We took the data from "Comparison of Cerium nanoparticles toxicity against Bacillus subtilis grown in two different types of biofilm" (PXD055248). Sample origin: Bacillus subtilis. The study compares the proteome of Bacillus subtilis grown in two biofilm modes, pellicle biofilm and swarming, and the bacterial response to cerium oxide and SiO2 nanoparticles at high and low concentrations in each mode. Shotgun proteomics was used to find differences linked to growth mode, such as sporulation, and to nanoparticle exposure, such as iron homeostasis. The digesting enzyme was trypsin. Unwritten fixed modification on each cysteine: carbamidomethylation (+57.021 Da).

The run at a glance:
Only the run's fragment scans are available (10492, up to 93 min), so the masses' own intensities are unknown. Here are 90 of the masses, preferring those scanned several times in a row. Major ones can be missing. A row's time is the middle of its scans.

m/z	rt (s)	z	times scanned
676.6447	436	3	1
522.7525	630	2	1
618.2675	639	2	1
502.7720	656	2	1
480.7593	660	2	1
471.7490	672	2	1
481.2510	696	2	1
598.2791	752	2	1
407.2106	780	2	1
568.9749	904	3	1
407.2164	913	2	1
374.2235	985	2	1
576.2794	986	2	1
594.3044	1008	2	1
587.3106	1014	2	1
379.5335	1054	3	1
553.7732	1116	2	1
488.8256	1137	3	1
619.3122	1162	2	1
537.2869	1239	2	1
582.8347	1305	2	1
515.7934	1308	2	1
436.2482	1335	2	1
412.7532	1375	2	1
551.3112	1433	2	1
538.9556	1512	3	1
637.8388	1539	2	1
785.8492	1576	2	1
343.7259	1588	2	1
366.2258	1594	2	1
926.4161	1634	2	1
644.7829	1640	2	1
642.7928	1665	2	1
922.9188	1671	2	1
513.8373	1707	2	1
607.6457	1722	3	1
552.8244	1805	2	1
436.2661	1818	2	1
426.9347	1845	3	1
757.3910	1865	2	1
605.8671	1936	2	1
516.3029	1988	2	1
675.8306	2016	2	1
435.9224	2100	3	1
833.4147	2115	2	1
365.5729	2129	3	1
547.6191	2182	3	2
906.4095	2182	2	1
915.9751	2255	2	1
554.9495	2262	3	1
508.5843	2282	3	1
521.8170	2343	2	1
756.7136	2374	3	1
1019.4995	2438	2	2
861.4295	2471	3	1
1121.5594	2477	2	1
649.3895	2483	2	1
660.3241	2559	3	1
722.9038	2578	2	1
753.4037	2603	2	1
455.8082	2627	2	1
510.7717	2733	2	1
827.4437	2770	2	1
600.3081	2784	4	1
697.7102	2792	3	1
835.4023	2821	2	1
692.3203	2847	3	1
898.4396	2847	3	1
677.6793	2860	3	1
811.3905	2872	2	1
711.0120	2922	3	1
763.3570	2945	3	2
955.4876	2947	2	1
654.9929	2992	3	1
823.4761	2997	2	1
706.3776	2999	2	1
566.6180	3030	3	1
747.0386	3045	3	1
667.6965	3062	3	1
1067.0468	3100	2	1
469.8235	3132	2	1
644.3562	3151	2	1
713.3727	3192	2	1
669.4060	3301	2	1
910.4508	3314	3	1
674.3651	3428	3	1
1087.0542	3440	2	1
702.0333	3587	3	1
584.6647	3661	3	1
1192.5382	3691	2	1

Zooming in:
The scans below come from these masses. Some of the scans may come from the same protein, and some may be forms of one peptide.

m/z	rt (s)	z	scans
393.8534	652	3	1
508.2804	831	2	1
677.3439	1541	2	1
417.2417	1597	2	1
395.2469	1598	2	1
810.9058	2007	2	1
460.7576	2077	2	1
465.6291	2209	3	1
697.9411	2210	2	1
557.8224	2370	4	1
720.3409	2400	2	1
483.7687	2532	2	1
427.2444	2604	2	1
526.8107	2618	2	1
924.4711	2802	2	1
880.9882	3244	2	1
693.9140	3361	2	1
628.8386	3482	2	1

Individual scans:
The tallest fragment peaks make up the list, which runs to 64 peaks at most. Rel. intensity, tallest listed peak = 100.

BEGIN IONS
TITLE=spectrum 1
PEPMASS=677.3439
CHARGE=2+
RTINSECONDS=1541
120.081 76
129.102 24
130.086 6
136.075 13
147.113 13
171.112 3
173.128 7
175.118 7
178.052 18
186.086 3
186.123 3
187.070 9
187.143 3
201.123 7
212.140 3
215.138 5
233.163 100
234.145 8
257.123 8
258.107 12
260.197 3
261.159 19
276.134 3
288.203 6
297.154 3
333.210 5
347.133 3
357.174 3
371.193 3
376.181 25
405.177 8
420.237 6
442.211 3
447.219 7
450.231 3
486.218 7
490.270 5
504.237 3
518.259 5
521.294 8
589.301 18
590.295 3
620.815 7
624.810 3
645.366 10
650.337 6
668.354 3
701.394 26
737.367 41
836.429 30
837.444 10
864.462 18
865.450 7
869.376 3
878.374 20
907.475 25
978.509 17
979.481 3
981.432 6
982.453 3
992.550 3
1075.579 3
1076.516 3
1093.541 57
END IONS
Marked peaks:
- a2, 233.16
- imm F, 120.08
- y11, 1093.54
- y7, 737.37
- y8, 836.43
- b3, 376.18
- y9, 907.48
- y1-H2O, 129.10
- b2, 261.16
- y10, 978.51
- y1, 147.11
- internal-DAA, 258.11
- internal-DA, 187.07
- y5, 521.29
- y2, 234.15
- b4, 447.22
- y1-NH3, 130.09
- y6, 650.34
- y4, 420.24
- b5, 518.26
- y3, 333.21
- internal-AV, 171.11
- internal-DAAV, 357.17
- parent-H2O^2, 668.35
- internal-IDAA, 371.19
- y11-NH3, 1076.52
Top hit: FIDAAVSETSVSK, probability 0.90
Source protein: ComE operon protein 4 (comER, P39696)

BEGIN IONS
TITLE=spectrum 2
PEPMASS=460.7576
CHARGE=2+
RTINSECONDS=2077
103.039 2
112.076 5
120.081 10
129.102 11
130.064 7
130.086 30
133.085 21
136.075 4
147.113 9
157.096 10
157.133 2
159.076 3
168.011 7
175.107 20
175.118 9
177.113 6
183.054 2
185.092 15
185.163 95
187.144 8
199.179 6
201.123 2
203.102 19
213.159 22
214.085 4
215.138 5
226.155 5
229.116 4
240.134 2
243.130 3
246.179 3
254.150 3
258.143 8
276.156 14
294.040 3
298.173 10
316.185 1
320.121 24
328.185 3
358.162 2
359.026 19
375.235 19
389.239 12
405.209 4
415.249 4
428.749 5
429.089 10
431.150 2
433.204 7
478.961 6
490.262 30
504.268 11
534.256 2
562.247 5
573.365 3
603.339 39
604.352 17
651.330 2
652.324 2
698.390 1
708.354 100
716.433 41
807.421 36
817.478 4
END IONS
Marked peaks:
- y6, 708.35
- a2, 185.16
- y7, 807.42
- y1-NH3, 130.09
- internal-GFD, 320.12
- b2, 213.16
- y2, 276.16
- y3, 389.24
- y1-H2O, 129.10
- y4, 504.27
- imm F, 120.08
- internal-VG, 157.10
- y1, 147.11
- y2-H2O, 258.14
- internal-GFDL, 433.20
- internal-DL, 229.12
- internal-DL-CO, 201.12
- y5, 651.33
- internal-DLE, 358.16
Top hit: IVGFDLEK, probability 0.99
Source protein: Acetyl-CoA acetyltransferase (mmgA, P45855)
Probably mixed in: TTLLDSIR [z=2] - y1 175.12, b2 203.10, b3 316.19, y3 375.24, y4 490.26, y6 716.43, y7 817.48

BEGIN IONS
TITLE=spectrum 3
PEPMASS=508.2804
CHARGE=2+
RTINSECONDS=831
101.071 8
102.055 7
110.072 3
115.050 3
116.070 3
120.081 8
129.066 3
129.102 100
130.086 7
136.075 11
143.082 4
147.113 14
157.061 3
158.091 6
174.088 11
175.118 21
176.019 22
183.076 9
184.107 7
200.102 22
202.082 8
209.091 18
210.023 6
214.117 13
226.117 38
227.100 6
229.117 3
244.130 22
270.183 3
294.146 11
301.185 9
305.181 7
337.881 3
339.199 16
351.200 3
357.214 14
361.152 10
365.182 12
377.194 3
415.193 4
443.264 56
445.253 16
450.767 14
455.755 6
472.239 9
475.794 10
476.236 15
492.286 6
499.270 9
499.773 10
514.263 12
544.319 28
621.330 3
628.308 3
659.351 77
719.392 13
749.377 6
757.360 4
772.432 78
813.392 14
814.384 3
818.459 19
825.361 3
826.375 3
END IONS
Marked peaks:
- y7, 772.43
- y6, 659.35
- b2-H2O, 226.12
- y5, 544.32
- b2, 244.13
- y1, 175.12
- b3-H2O, 339.20
- y4, 445.25
- b3, 357.21
- y8^2, 450.77
- internal-VN, 214.12
- parent-NH3^2, 499.77
- b4, 472.24
- parent-H2O^2, 499.27
- b2-NH3, 227.10
- y1-NH3, 158.09
- internal-LD, 229.12
Top hit: DKLDVNGVR, probability 0.99
Source protein: GTP cyclohydrolase 1 type 2 homolog (yqfO, P54472)

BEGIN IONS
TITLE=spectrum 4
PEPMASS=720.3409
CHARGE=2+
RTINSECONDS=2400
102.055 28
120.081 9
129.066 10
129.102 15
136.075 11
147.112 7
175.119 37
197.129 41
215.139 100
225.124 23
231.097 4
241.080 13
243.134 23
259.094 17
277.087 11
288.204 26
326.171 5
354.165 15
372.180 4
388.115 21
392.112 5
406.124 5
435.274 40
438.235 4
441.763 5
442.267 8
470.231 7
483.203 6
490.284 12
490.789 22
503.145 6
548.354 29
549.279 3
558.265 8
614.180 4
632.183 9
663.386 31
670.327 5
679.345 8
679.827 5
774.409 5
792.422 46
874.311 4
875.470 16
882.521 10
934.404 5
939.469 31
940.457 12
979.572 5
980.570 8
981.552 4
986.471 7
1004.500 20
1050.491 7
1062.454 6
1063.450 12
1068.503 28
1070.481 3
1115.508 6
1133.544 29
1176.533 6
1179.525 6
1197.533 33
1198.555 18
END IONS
Marked peaks:
- a2, 215.14
- y6, 792.42
- y3, 435.27
- y1, 175.12
- y9, 1197.53
- y5, 663.39
- y7, 939.47
- y4, 548.35
- y9-CH4SO, 1133.54
- y8, 1068.50
- a1, 102.06
- y2, 288.20
- b2-H2O, 225.12
- b2, 243.13
- y8-CH4SO, 1004.50
- internal-EE, 259.09
- b3-H2O, 354.17
- internal-EE-H2O, 241.08
- internal-EM[Oxidation], 277.09
- imm F, 120.08
- y8-H2O, 1050.49
- y7^2, 470.23
- y9-H2O, 1179.53
- b4-H2O, 483.20
- internal-M[Oxidation]ED, 392.11
- y6-H2O, 774.41
- internal-EE-CO, 231.10
- b3, 372.18
- b7-H2O, 874.31
- y7-CH4SO^2, 438.24
Top hit: EIEEM[Oxidation]EDLFLR, probability 0.99
Source protein: Protein DinB (dinB, Q02886)

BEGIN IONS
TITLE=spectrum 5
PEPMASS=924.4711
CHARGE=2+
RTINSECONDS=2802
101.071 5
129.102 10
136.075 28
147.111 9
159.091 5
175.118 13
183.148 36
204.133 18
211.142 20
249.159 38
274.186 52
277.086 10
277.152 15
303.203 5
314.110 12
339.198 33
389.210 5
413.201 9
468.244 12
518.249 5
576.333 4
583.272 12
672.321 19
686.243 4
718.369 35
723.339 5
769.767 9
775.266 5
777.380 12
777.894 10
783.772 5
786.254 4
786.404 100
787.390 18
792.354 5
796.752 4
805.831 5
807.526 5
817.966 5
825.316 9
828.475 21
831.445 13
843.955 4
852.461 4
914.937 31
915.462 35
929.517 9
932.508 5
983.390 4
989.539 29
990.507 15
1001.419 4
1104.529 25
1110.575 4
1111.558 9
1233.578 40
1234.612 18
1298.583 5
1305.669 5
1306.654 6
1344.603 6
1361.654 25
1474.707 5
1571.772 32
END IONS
Marked peaks:
- y14^2, 786.40
- y2, 274.19
- y11, 1233.58
- a2, 249.16
- internal-IP-CO, 183.15
- y6, 718.37
- parent-H2O^2, 915.46
- internal-PLQ, 339.20
- y14, 1571.77
- y9, 989.54
- imm Y, 136.08
- y12, 1361.65
- y10, 1104.53
- internal-IP, 211.14
- y12-H2O^2, 672.32
- b2, 277.15
- y7, 831.45
- y1, 175.12
- internal-PLQED, 583.27
- internal-PLQE, 468.24
- y14-H2O^2, 777.38
- y14-NH3^2, 777.89
- y12-NH3, 1344.60
- y4, 518.25
- y8, 932.51
- y13, 1474.71
- imm Q, 101.07
- y3, 389.21
Top hit: YIPLQEDGTISLEDVR, probability 0.99
Source protein: Cysteine desulfurase SufS (sufS, O32164)

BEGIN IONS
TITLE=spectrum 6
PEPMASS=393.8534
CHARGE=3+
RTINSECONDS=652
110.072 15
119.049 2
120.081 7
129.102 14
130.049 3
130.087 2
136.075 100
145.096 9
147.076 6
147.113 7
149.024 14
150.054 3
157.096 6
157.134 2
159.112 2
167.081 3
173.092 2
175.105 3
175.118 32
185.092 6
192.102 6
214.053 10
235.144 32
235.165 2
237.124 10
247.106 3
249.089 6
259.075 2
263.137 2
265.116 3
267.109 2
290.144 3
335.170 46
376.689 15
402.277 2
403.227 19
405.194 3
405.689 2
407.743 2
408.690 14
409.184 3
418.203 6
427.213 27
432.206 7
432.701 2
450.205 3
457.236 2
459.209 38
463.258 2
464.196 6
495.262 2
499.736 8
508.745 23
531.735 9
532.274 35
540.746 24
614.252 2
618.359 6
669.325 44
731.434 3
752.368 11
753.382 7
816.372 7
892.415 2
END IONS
Marked peaks:
- imm Y, 136.08
- y5^2, 335.17
- y5, 669.33
- y7^2, 459.21
- y4, 532.27
- y1, 175.12
- a2, 235.14
- y7-CH4SO^2, 427.21
- y8^2, 540.75
- y8-CH4SO^2, 508.75
- y3, 403.23
- imm H, 110.07
- y6-CH4SO^2, 376.69
- y6^2, 408.69
- y6-CH4SO, 752.37
- internal-YT-CO, 237.12
- y8-H2O^2, 531.74
- y6, 816.37
- internal-TM[Oxidation], 249.09
- internal-YT, 265.12
- y2, 290.14
- internal-YT-H2O, 247.11
- y7-H2O^2, 450.21
- internal-HE, 267.11
- b2, 263.14
Top hit: VYTM[Oxidation]HEIDR, probability 0.99
Source protein: Arginase (rocF, P39138)

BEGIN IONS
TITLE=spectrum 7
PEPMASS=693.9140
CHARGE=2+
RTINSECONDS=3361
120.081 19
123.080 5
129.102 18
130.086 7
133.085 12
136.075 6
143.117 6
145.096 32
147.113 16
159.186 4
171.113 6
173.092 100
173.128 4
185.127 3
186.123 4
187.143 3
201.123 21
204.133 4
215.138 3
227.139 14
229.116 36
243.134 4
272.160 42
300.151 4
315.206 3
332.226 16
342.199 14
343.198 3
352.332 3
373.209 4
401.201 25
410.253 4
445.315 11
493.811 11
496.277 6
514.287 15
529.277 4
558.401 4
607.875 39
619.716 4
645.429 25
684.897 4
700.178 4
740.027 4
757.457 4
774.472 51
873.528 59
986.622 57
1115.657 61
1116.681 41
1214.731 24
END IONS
Marked peaks:
- b2, 173.09
- y10, 1115.66
- y8, 873.53
- y9, 986.62
- y7, 774.47
- b3, 272.16
- y11^2, 607.88
- internal-VE, 229.12
- a2, 145.10
- b4, 401.20
- y6, 645.43
- y11, 1214.73
- internal-SL, 201.12
- y1-H2O, 129.10
- y3, 332.23
- y1, 147.11
- b5, 514.29
- y9^2, 493.81
- y4, 445.32
- y1-NH3, 130.09
- internal-AV, 171.11
- internal-AV-CO, 143.12
- b5-H2O, 496.28
- y7-NH3, 757.46
- internal-SL-CO, 173.13
- y5, 558.40
- internal-GK, 186.12
- a4, 373.21
- internal-EL, 243.13
- parent-H2O^2, 684.90
- internal-EL-CO, 215.14
- y3-NH3, 315.21
Top hit: TAVELVESLLGKK, probability 0.99
Source protein: Arginase (rocF, P39138)

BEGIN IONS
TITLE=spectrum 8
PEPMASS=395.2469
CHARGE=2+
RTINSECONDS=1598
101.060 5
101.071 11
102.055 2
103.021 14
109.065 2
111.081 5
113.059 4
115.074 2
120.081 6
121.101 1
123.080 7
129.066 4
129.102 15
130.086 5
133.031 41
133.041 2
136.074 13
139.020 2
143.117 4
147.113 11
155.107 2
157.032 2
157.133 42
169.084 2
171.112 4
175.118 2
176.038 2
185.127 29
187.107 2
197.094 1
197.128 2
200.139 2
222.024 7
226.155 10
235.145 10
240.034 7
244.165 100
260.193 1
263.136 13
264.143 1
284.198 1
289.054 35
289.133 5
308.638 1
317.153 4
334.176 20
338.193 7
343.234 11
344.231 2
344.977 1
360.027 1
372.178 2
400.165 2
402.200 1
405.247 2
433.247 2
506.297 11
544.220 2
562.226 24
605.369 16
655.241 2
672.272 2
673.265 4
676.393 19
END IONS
Marked peaks:
- y2, 244.17
- a2, 157.13
- b2, 185.13
- internal-AVY, 334.18
- y6, 676.39
- y5, 605.37
- y1-H2O, 129.10
- imm Y, 136.07
- y1, 147.11
- y4, 506.30
- y3, 343.23
- y2-H2O, 226.16
- y1-NH3, 130.09
- internal-AV-CO, 143.12
- internal-AV, 171.11
- internal-VP, 197.13
- internal-AVYV, 433.25
- b3, 284.20
Top hit: LAVYVPK, probability 0.99
Source protein: GTP cyclohydrolase 1 type 2 homolog (yqfO, P54472)

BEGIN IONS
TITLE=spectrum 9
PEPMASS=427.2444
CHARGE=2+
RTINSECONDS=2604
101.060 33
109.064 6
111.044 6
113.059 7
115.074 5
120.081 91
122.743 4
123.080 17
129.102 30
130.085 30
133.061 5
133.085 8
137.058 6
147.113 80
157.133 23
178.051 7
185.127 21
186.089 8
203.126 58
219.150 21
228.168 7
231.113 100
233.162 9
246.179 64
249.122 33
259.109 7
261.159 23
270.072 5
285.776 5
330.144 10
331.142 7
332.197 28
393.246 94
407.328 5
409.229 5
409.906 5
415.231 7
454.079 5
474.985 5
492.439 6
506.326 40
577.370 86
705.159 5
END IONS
Marked peaks:
- y3, 393.25
- imm F, 120.08
- y5, 577.37
- y1, 147.11
- y2, 246.18
- y4, 506.33
- a2, 249.12
- y1-NH3, 130.09
- y1-H2O, 129.10
- internal-FAL, 332.20
- internal-LF, 261.16
- internal-AL-CO, 157.13
- internal-AL, 185.13
- b3-H2O, 330.14
- internal-LF-CO, 233.16
- y2-H2O, 228.17
- b2-H2O, 259.11
Top hit: EFALFVK, probability 0.99
Source protein: GTP cyclohydrolase 1 type 2 homolog (yqfO, P54472)

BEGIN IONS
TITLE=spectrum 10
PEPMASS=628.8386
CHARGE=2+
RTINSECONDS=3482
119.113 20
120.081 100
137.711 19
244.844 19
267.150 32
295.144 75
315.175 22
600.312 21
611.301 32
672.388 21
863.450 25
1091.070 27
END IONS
Marked peaks:
- imm F, 120.08
- b2, 295.14
- a2, 267.15
- y7, 863.45
Top hit: FFVVM[Oxidation]ELLSR, probability 0.60
Source protein: Carbamoyl phosphate synthase arginine-specific large chain (carB, P18185), if the peptide is right

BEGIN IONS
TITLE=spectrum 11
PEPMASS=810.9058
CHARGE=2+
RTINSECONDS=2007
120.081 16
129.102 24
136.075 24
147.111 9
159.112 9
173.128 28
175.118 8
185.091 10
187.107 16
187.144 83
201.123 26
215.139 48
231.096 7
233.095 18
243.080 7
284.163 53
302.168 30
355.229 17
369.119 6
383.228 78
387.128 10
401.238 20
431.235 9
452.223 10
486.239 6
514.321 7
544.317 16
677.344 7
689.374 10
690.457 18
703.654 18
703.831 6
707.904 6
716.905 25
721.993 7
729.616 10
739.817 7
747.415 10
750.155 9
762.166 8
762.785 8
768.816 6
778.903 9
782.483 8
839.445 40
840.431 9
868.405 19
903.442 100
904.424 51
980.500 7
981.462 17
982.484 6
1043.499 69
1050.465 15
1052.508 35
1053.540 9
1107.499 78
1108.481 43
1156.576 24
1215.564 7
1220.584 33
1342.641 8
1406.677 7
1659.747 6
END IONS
Marked peaks:
- y8, 903.44
- a2, 187.14
- y10, 1107.50
- b4-H2O, 383.23
- b3-H2O, 284.16
- b2, 215.14
- y11, 1220.58
- b3, 302.17
- internal-IS-CO, 173.13
- internal-IS, 201.12
- y11-CH4SO, 1156.58
- b4, 401.24
- y5, 544.32
- internal-SV, 187.11
- y9, 1050.47
- y8^2, 452.22
- parent-CH4SO^2, 778.90
- internal-SV-CO, 159.11
- y4, 431.24
- y1, 175.12
- b5, 514.32
- y13, 1406.68
- y13^2, 703.83
Top hit: TISVIGM[Oxidation]PM[Oxidation]DLGQAR, probability 0.99
Source protein: Arginase (rocF, P39138)

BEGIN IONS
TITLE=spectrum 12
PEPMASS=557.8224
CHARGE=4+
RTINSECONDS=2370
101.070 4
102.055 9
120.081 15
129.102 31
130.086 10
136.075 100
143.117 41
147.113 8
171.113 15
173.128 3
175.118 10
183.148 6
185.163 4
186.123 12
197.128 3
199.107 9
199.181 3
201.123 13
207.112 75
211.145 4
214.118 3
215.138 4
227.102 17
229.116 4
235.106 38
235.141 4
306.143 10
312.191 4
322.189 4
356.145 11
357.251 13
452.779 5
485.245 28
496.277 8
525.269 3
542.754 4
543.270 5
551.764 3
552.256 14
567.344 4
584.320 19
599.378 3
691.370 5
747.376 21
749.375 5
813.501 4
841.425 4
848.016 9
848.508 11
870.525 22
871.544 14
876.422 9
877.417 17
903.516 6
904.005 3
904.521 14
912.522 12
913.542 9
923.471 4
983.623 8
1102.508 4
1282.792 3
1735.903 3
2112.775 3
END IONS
Marked peaks:
- imm Y, 136.08
- a2, 207.11
- internal-AV-CO, 143.12
- b2, 235.11
- y1-H2O, 129.10
- y8, 870.53
- internal-AV, 171.11
- internal-VE-CO, 201.12
- y3, 357.25
- y17^2, 912.52
- y1-NH3, 130.09
- b3, 306.14
- imm E, 102.06
- y16^2, 848.02
- y1, 147.11
- y9, 983.62
- internal-PI-CO, 183.15
- y17-H2O^2, 903.52
- internal-TL, 215.14
- y7, 813.50
- internal-VE, 229.12
- imm Q, 101.07
- internal-PI, 211.15
- y5, 599.38
- internal-TL-H2O, 197.13
- y17-NH3^2, 904.01
Top hit: AYAVEGDKIGLQIGTLNKPIK, probability 0.90
Source protein: GTP cyclohydrolase 1 type 2 homolog (yqfO, P54472)

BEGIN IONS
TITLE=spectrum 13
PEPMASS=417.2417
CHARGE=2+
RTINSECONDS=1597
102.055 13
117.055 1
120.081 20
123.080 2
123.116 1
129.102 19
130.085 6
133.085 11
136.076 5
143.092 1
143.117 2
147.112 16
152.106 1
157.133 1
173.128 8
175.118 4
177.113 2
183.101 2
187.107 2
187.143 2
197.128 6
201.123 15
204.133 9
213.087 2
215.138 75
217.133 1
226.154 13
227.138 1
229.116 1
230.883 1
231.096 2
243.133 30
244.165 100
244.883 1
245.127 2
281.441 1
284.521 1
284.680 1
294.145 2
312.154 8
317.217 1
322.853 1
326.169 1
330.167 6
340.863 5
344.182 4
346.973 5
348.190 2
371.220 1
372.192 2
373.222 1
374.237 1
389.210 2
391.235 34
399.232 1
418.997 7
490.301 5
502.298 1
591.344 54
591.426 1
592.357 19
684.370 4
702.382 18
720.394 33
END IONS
Marked peaks:
- y2, 244.17
- a2, 215.14
- y5, 591.34
- y3, 391.24
- y6, 720.39
- b2, 243.13
- imm F, 120.08
- y1-H2O, 129.10
- y6-H2O, 702.38
- y1, 147.11
- internal-TV, 201.12
- y2-H2O, 226.15
- imm E, 102.06
- internal-TV-CO, 173.13
- internal-ETV-H2O, 312.15
- y1-NH3, 130.09
- internal-ETV, 330.17
- y4, 490.30
- b3, 344.18
- internal-ET-H2O, 213.09
- internal-FP, 245.13
- internal-ET, 231.10
- internal-TVF, 348.19
- y3-H2O, 373.22
- internal-FP-CO, 217.13
- y2-NH3, 227.14
- b3-H2O, 326.17
Top hit: LETVFPK, probability 0.99
Source protein: GTP cyclohydrolase 1 type 2 homolog (yqfO, P54472)

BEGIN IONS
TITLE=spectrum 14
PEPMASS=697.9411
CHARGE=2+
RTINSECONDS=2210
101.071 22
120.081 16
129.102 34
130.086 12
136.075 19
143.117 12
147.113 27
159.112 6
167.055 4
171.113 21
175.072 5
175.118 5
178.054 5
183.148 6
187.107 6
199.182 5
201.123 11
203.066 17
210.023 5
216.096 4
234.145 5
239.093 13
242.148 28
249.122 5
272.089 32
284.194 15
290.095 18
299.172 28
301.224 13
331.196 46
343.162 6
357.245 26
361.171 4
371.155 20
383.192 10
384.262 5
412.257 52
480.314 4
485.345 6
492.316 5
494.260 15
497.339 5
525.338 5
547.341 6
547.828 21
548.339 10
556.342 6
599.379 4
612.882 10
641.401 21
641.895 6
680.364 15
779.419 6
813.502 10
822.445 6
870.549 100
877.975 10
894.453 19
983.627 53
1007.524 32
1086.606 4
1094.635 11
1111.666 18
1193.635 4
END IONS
Against scan 12, the neutral mass is about 833.39 Da lighter. Shared peaks include scan 12's y1, y3, y5 and y9.
Marked peaks:
- y8, 870.55
- y9, 983.63
- b4, 412.26
- y1-H2O, 129.10
- internal-LQ, 242.15
- internal-GLQ, 299.17
- y1, 147.11
- y3, 357.25
- imm Q, 101.07
- y10-NH3^2, 547.83
- y12^2, 641.40
- b2, 171.11
- y10, 1111.67
- b3, 284.19
- y1-NH3, 130.09
- a2, 143.12
- y11^2, 612.88
- y10-H2O^2, 547.34
- y10^2, 556.34
- y4, 485.35
- b5, 525.34
- y9^2, 492.32
- a4, 384.26
- y5, 599.38
Top hit: IGLQIGTLNKPIK, probability 0.99
Source protein: GTP cyclohydrolase 1 type 2 homolog (yqfO, P54472)

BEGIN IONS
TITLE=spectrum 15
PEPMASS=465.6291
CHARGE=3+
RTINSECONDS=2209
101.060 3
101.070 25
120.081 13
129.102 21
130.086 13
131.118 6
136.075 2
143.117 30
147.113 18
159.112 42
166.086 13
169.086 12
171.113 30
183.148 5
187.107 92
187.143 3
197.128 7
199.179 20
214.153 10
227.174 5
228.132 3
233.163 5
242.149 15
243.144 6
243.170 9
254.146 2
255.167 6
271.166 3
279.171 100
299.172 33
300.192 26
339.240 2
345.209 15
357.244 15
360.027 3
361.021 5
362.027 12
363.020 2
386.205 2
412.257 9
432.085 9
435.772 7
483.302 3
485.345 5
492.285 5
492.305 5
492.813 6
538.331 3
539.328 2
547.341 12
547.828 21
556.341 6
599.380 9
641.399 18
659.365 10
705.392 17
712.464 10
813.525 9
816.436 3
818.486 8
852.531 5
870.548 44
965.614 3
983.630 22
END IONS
The same neutral mass as scan 14, in a different charge state and at about the same time. Shared peaks include that scan's y1, y3, y4, y5, y8, y9, y10^2 and y12^2.
Marked peaks:
- y8, 870.55
- internal-GLQ, 299.17
- b2, 171.11
- a2, 143.12
- y5^2, 300.19
- imm Q, 101.07
- y9, 983.63
- y10-NH3^2, 547.83
- y1-H2O, 129.10
- y1, 147.11
- y12^2, 641.40
- y3, 357.24
- y1-NH3, 130.09
- y10-H2O^2, 547.34
- y6, 712.46
- b4, 412.26
- y5, 599.38
- y2-NH3, 243.17
- y7, 813.53
- y8^2, 435.77
- y10^2, 556.34
- y8-H2O, 852.53
- y4, 485.35
- y9-H2O, 965.61
- y9-H2O^2, 483.30
- y3-H2O, 339.24
- internal-GTLN, 386.21
Top hit: IGLQIGTLNKPIK, probability 0.99
Source protein: GTP cyclohydrolase 1 type 2 homolog (yqfO, P54472)

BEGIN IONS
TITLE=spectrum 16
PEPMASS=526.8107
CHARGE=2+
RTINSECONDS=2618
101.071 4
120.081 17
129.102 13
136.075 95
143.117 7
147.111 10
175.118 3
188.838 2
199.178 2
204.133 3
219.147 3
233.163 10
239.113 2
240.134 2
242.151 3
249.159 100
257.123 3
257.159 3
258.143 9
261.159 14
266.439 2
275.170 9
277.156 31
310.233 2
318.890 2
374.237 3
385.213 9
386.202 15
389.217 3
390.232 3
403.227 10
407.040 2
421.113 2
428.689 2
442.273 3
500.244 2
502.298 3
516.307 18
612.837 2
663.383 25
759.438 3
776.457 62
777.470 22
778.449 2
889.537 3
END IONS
Marked peaks:
- a2, 249.16
- imm Y, 136.08
- y6, 776.46
- b2, 277.16
- y5, 663.38
- y4, 516.31
- imm F, 120.08
- y3-NH3, 386.20
- internal-LF, 261.16
- y1-H2O, 129.10
- internal-LF-CO, 233.16
- y3, 403.23
- y1, 147.11
- y3-H2O, 385.21
- y2, 275.17
- y2-NH3, 258.14
- imm Q, 101.07
- internal-ILF, 374.24
- y2-H2O, 257.16
- y6-NH3, 759.44
- internal-QQ, 257.12
- y7, 889.54
- internal-LFLQ, 502.30
- internal-FLQ, 389.22
- b3, 390.23
- b6, 778.45
Top hit: YILFLQQK, probability 0.99
Source protein: Protein DinB (dinB, Q02886)

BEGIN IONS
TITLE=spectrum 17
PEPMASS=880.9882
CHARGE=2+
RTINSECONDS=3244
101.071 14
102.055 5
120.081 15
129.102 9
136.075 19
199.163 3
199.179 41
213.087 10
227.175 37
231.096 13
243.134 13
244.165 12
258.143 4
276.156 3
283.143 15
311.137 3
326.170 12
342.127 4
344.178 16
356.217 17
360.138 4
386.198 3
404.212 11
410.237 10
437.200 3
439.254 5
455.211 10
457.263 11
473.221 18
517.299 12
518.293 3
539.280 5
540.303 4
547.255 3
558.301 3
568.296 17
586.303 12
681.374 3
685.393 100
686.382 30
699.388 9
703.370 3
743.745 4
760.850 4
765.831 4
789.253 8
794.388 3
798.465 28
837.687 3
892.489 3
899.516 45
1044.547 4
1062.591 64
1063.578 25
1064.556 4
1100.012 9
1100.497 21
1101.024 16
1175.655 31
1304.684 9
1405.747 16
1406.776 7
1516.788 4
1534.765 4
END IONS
Marked peaks:
- y6, 685.39
- y9, 1062.59
- y8, 899.52
- a2, 199.18
- b2, 227.18
- y10, 1175.66
- y7, 798.47
- imm Y, 136.08
- internal-LETE, 473.22
- b5-H2O, 568.30
- b3, 356.22
- y12, 1405.75
- internal-LET, 344.18
- imm Q, 101.07
- internal-ET, 231.10
- internal-LE, 243.13
- internal-LET-H2O, 326.17
- b5, 586.30
- y4, 517.30
- b4, 457.26
- y3, 404.21
- internal-ET-H2O, 213.09
- internal-PALQ, 410.24
- b6, 699.39
- y11, 1304.68
- y1-H2O, 129.10
- internal-PALQE, 539.28
- imm E, 102.06
- b4-H2O, 439.25
- y13, 1534.77
- y9-H2O, 1044.55
- internal-ETE, 360.14
- internal-ETE-H2O, 342.13
- y13-H2O, 1516.79
- y2-H2O, 258.14
- b6-H2O, 681.37
- y12^2, 703.37
- y2, 276.16
- y3-H2O, 386.20
Top hit: LLETELYTLPALQEK, probability 0.99
Source protein: ComE operon protein 4 (comER, P39696)

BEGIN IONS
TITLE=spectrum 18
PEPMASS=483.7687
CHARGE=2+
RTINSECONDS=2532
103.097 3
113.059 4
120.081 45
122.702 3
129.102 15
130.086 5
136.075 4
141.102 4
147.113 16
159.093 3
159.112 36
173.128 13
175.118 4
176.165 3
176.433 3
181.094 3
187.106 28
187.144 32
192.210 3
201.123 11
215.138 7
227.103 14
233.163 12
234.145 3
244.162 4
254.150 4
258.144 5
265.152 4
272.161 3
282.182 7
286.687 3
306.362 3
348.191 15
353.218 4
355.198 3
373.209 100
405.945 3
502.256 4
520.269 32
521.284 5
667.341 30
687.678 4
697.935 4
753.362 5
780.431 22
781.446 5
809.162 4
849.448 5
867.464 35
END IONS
Marked peaks:
- y3, 373.21
- imm F, 120.08
- a2, 159.11
- y7, 867.46
- y4, 520.27
- y5, 667.34
- b2, 187.11
- y6, 780.43
- y1, 147.11
- internal-SLF, 348.19
- y1-H2O, 129.10
- internal-PE, 227.10
- internal-SL-CO, 173.13
- internal-SL, 201.12
- b3-H2O, 282.18
- y1-NH3, 130.09
- y2-H2O, 258.14
- y7-H2O, 849.45
- y3-H2O, 355.20
Top hit: VSLFFPEK, probability 0.99
Source protein: Ferredoxin--NADP reductase 1 (ycgT, O31475)

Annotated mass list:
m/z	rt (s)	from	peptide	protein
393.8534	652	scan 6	VYTM[Oxidation]HEIDR	rocF
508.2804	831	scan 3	DKLDVNGVR	yqfO
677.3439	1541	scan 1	FIDAAVSETSVSK	comER
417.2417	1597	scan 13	LETVFPK	yqfO
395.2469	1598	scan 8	LAVYVPK	yqfO
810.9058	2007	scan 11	TISVIGM[Oxidation]PM[Oxidation]DLGQAR	rocF
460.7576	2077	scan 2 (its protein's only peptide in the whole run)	IVGFDLEK	mmgA (rests on one peptide)
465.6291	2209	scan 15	IGLQIGTLNKPIK	yqfO
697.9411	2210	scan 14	IGLQIGTLNKPIK	yqfO
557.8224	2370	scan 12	AYAVEGDKIGLQIGTLNKPIK	yqfO
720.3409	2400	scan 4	EIEEM[Oxidation]EDLFLR	dinB
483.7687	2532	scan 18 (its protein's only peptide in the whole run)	VSLFFPEK	ycgT (rests on one peptide)
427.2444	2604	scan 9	EFALFVK	yqfO
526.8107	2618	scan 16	YILFLQQK	dinB
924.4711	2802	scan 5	YIPLQEDGTISLEDVR	sufS
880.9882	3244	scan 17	LLETELYTLPALQEK	comER
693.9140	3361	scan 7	TAVELVESLLGKK	rocF
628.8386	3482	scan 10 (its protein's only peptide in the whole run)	FFVVM[Oxidation]ELLSR (uncertain)	carB, if the peptide is right (rests on one peptide)

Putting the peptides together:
- Scans 1 and 17: 2 peptides of ComE operon protein 4 (comER, P39696). These scans cover residues 183-195 and 212-226 of its 273 residues.
- Scans 3, 8, 9, 12, 13, 14 and 15: 6 peptides of GTP cyclohydrolase 1 type 2 homolog (yqfO, P54472). These scans cover residues 21-41, 140-146, 204-210 and 259-274 of its 373 residues.
- Scans 4 and 16: 2 peptides of Protein DinB (dinB, Q02886). These scans cover residues 83-93 and 98-105 of its 172 residues.
- Scans 6, 7 and 11: 3 peptides of Arginase (rocF, P39138). These scans cover residues 4-18, 190-198 and 282-294 of its 296 residues.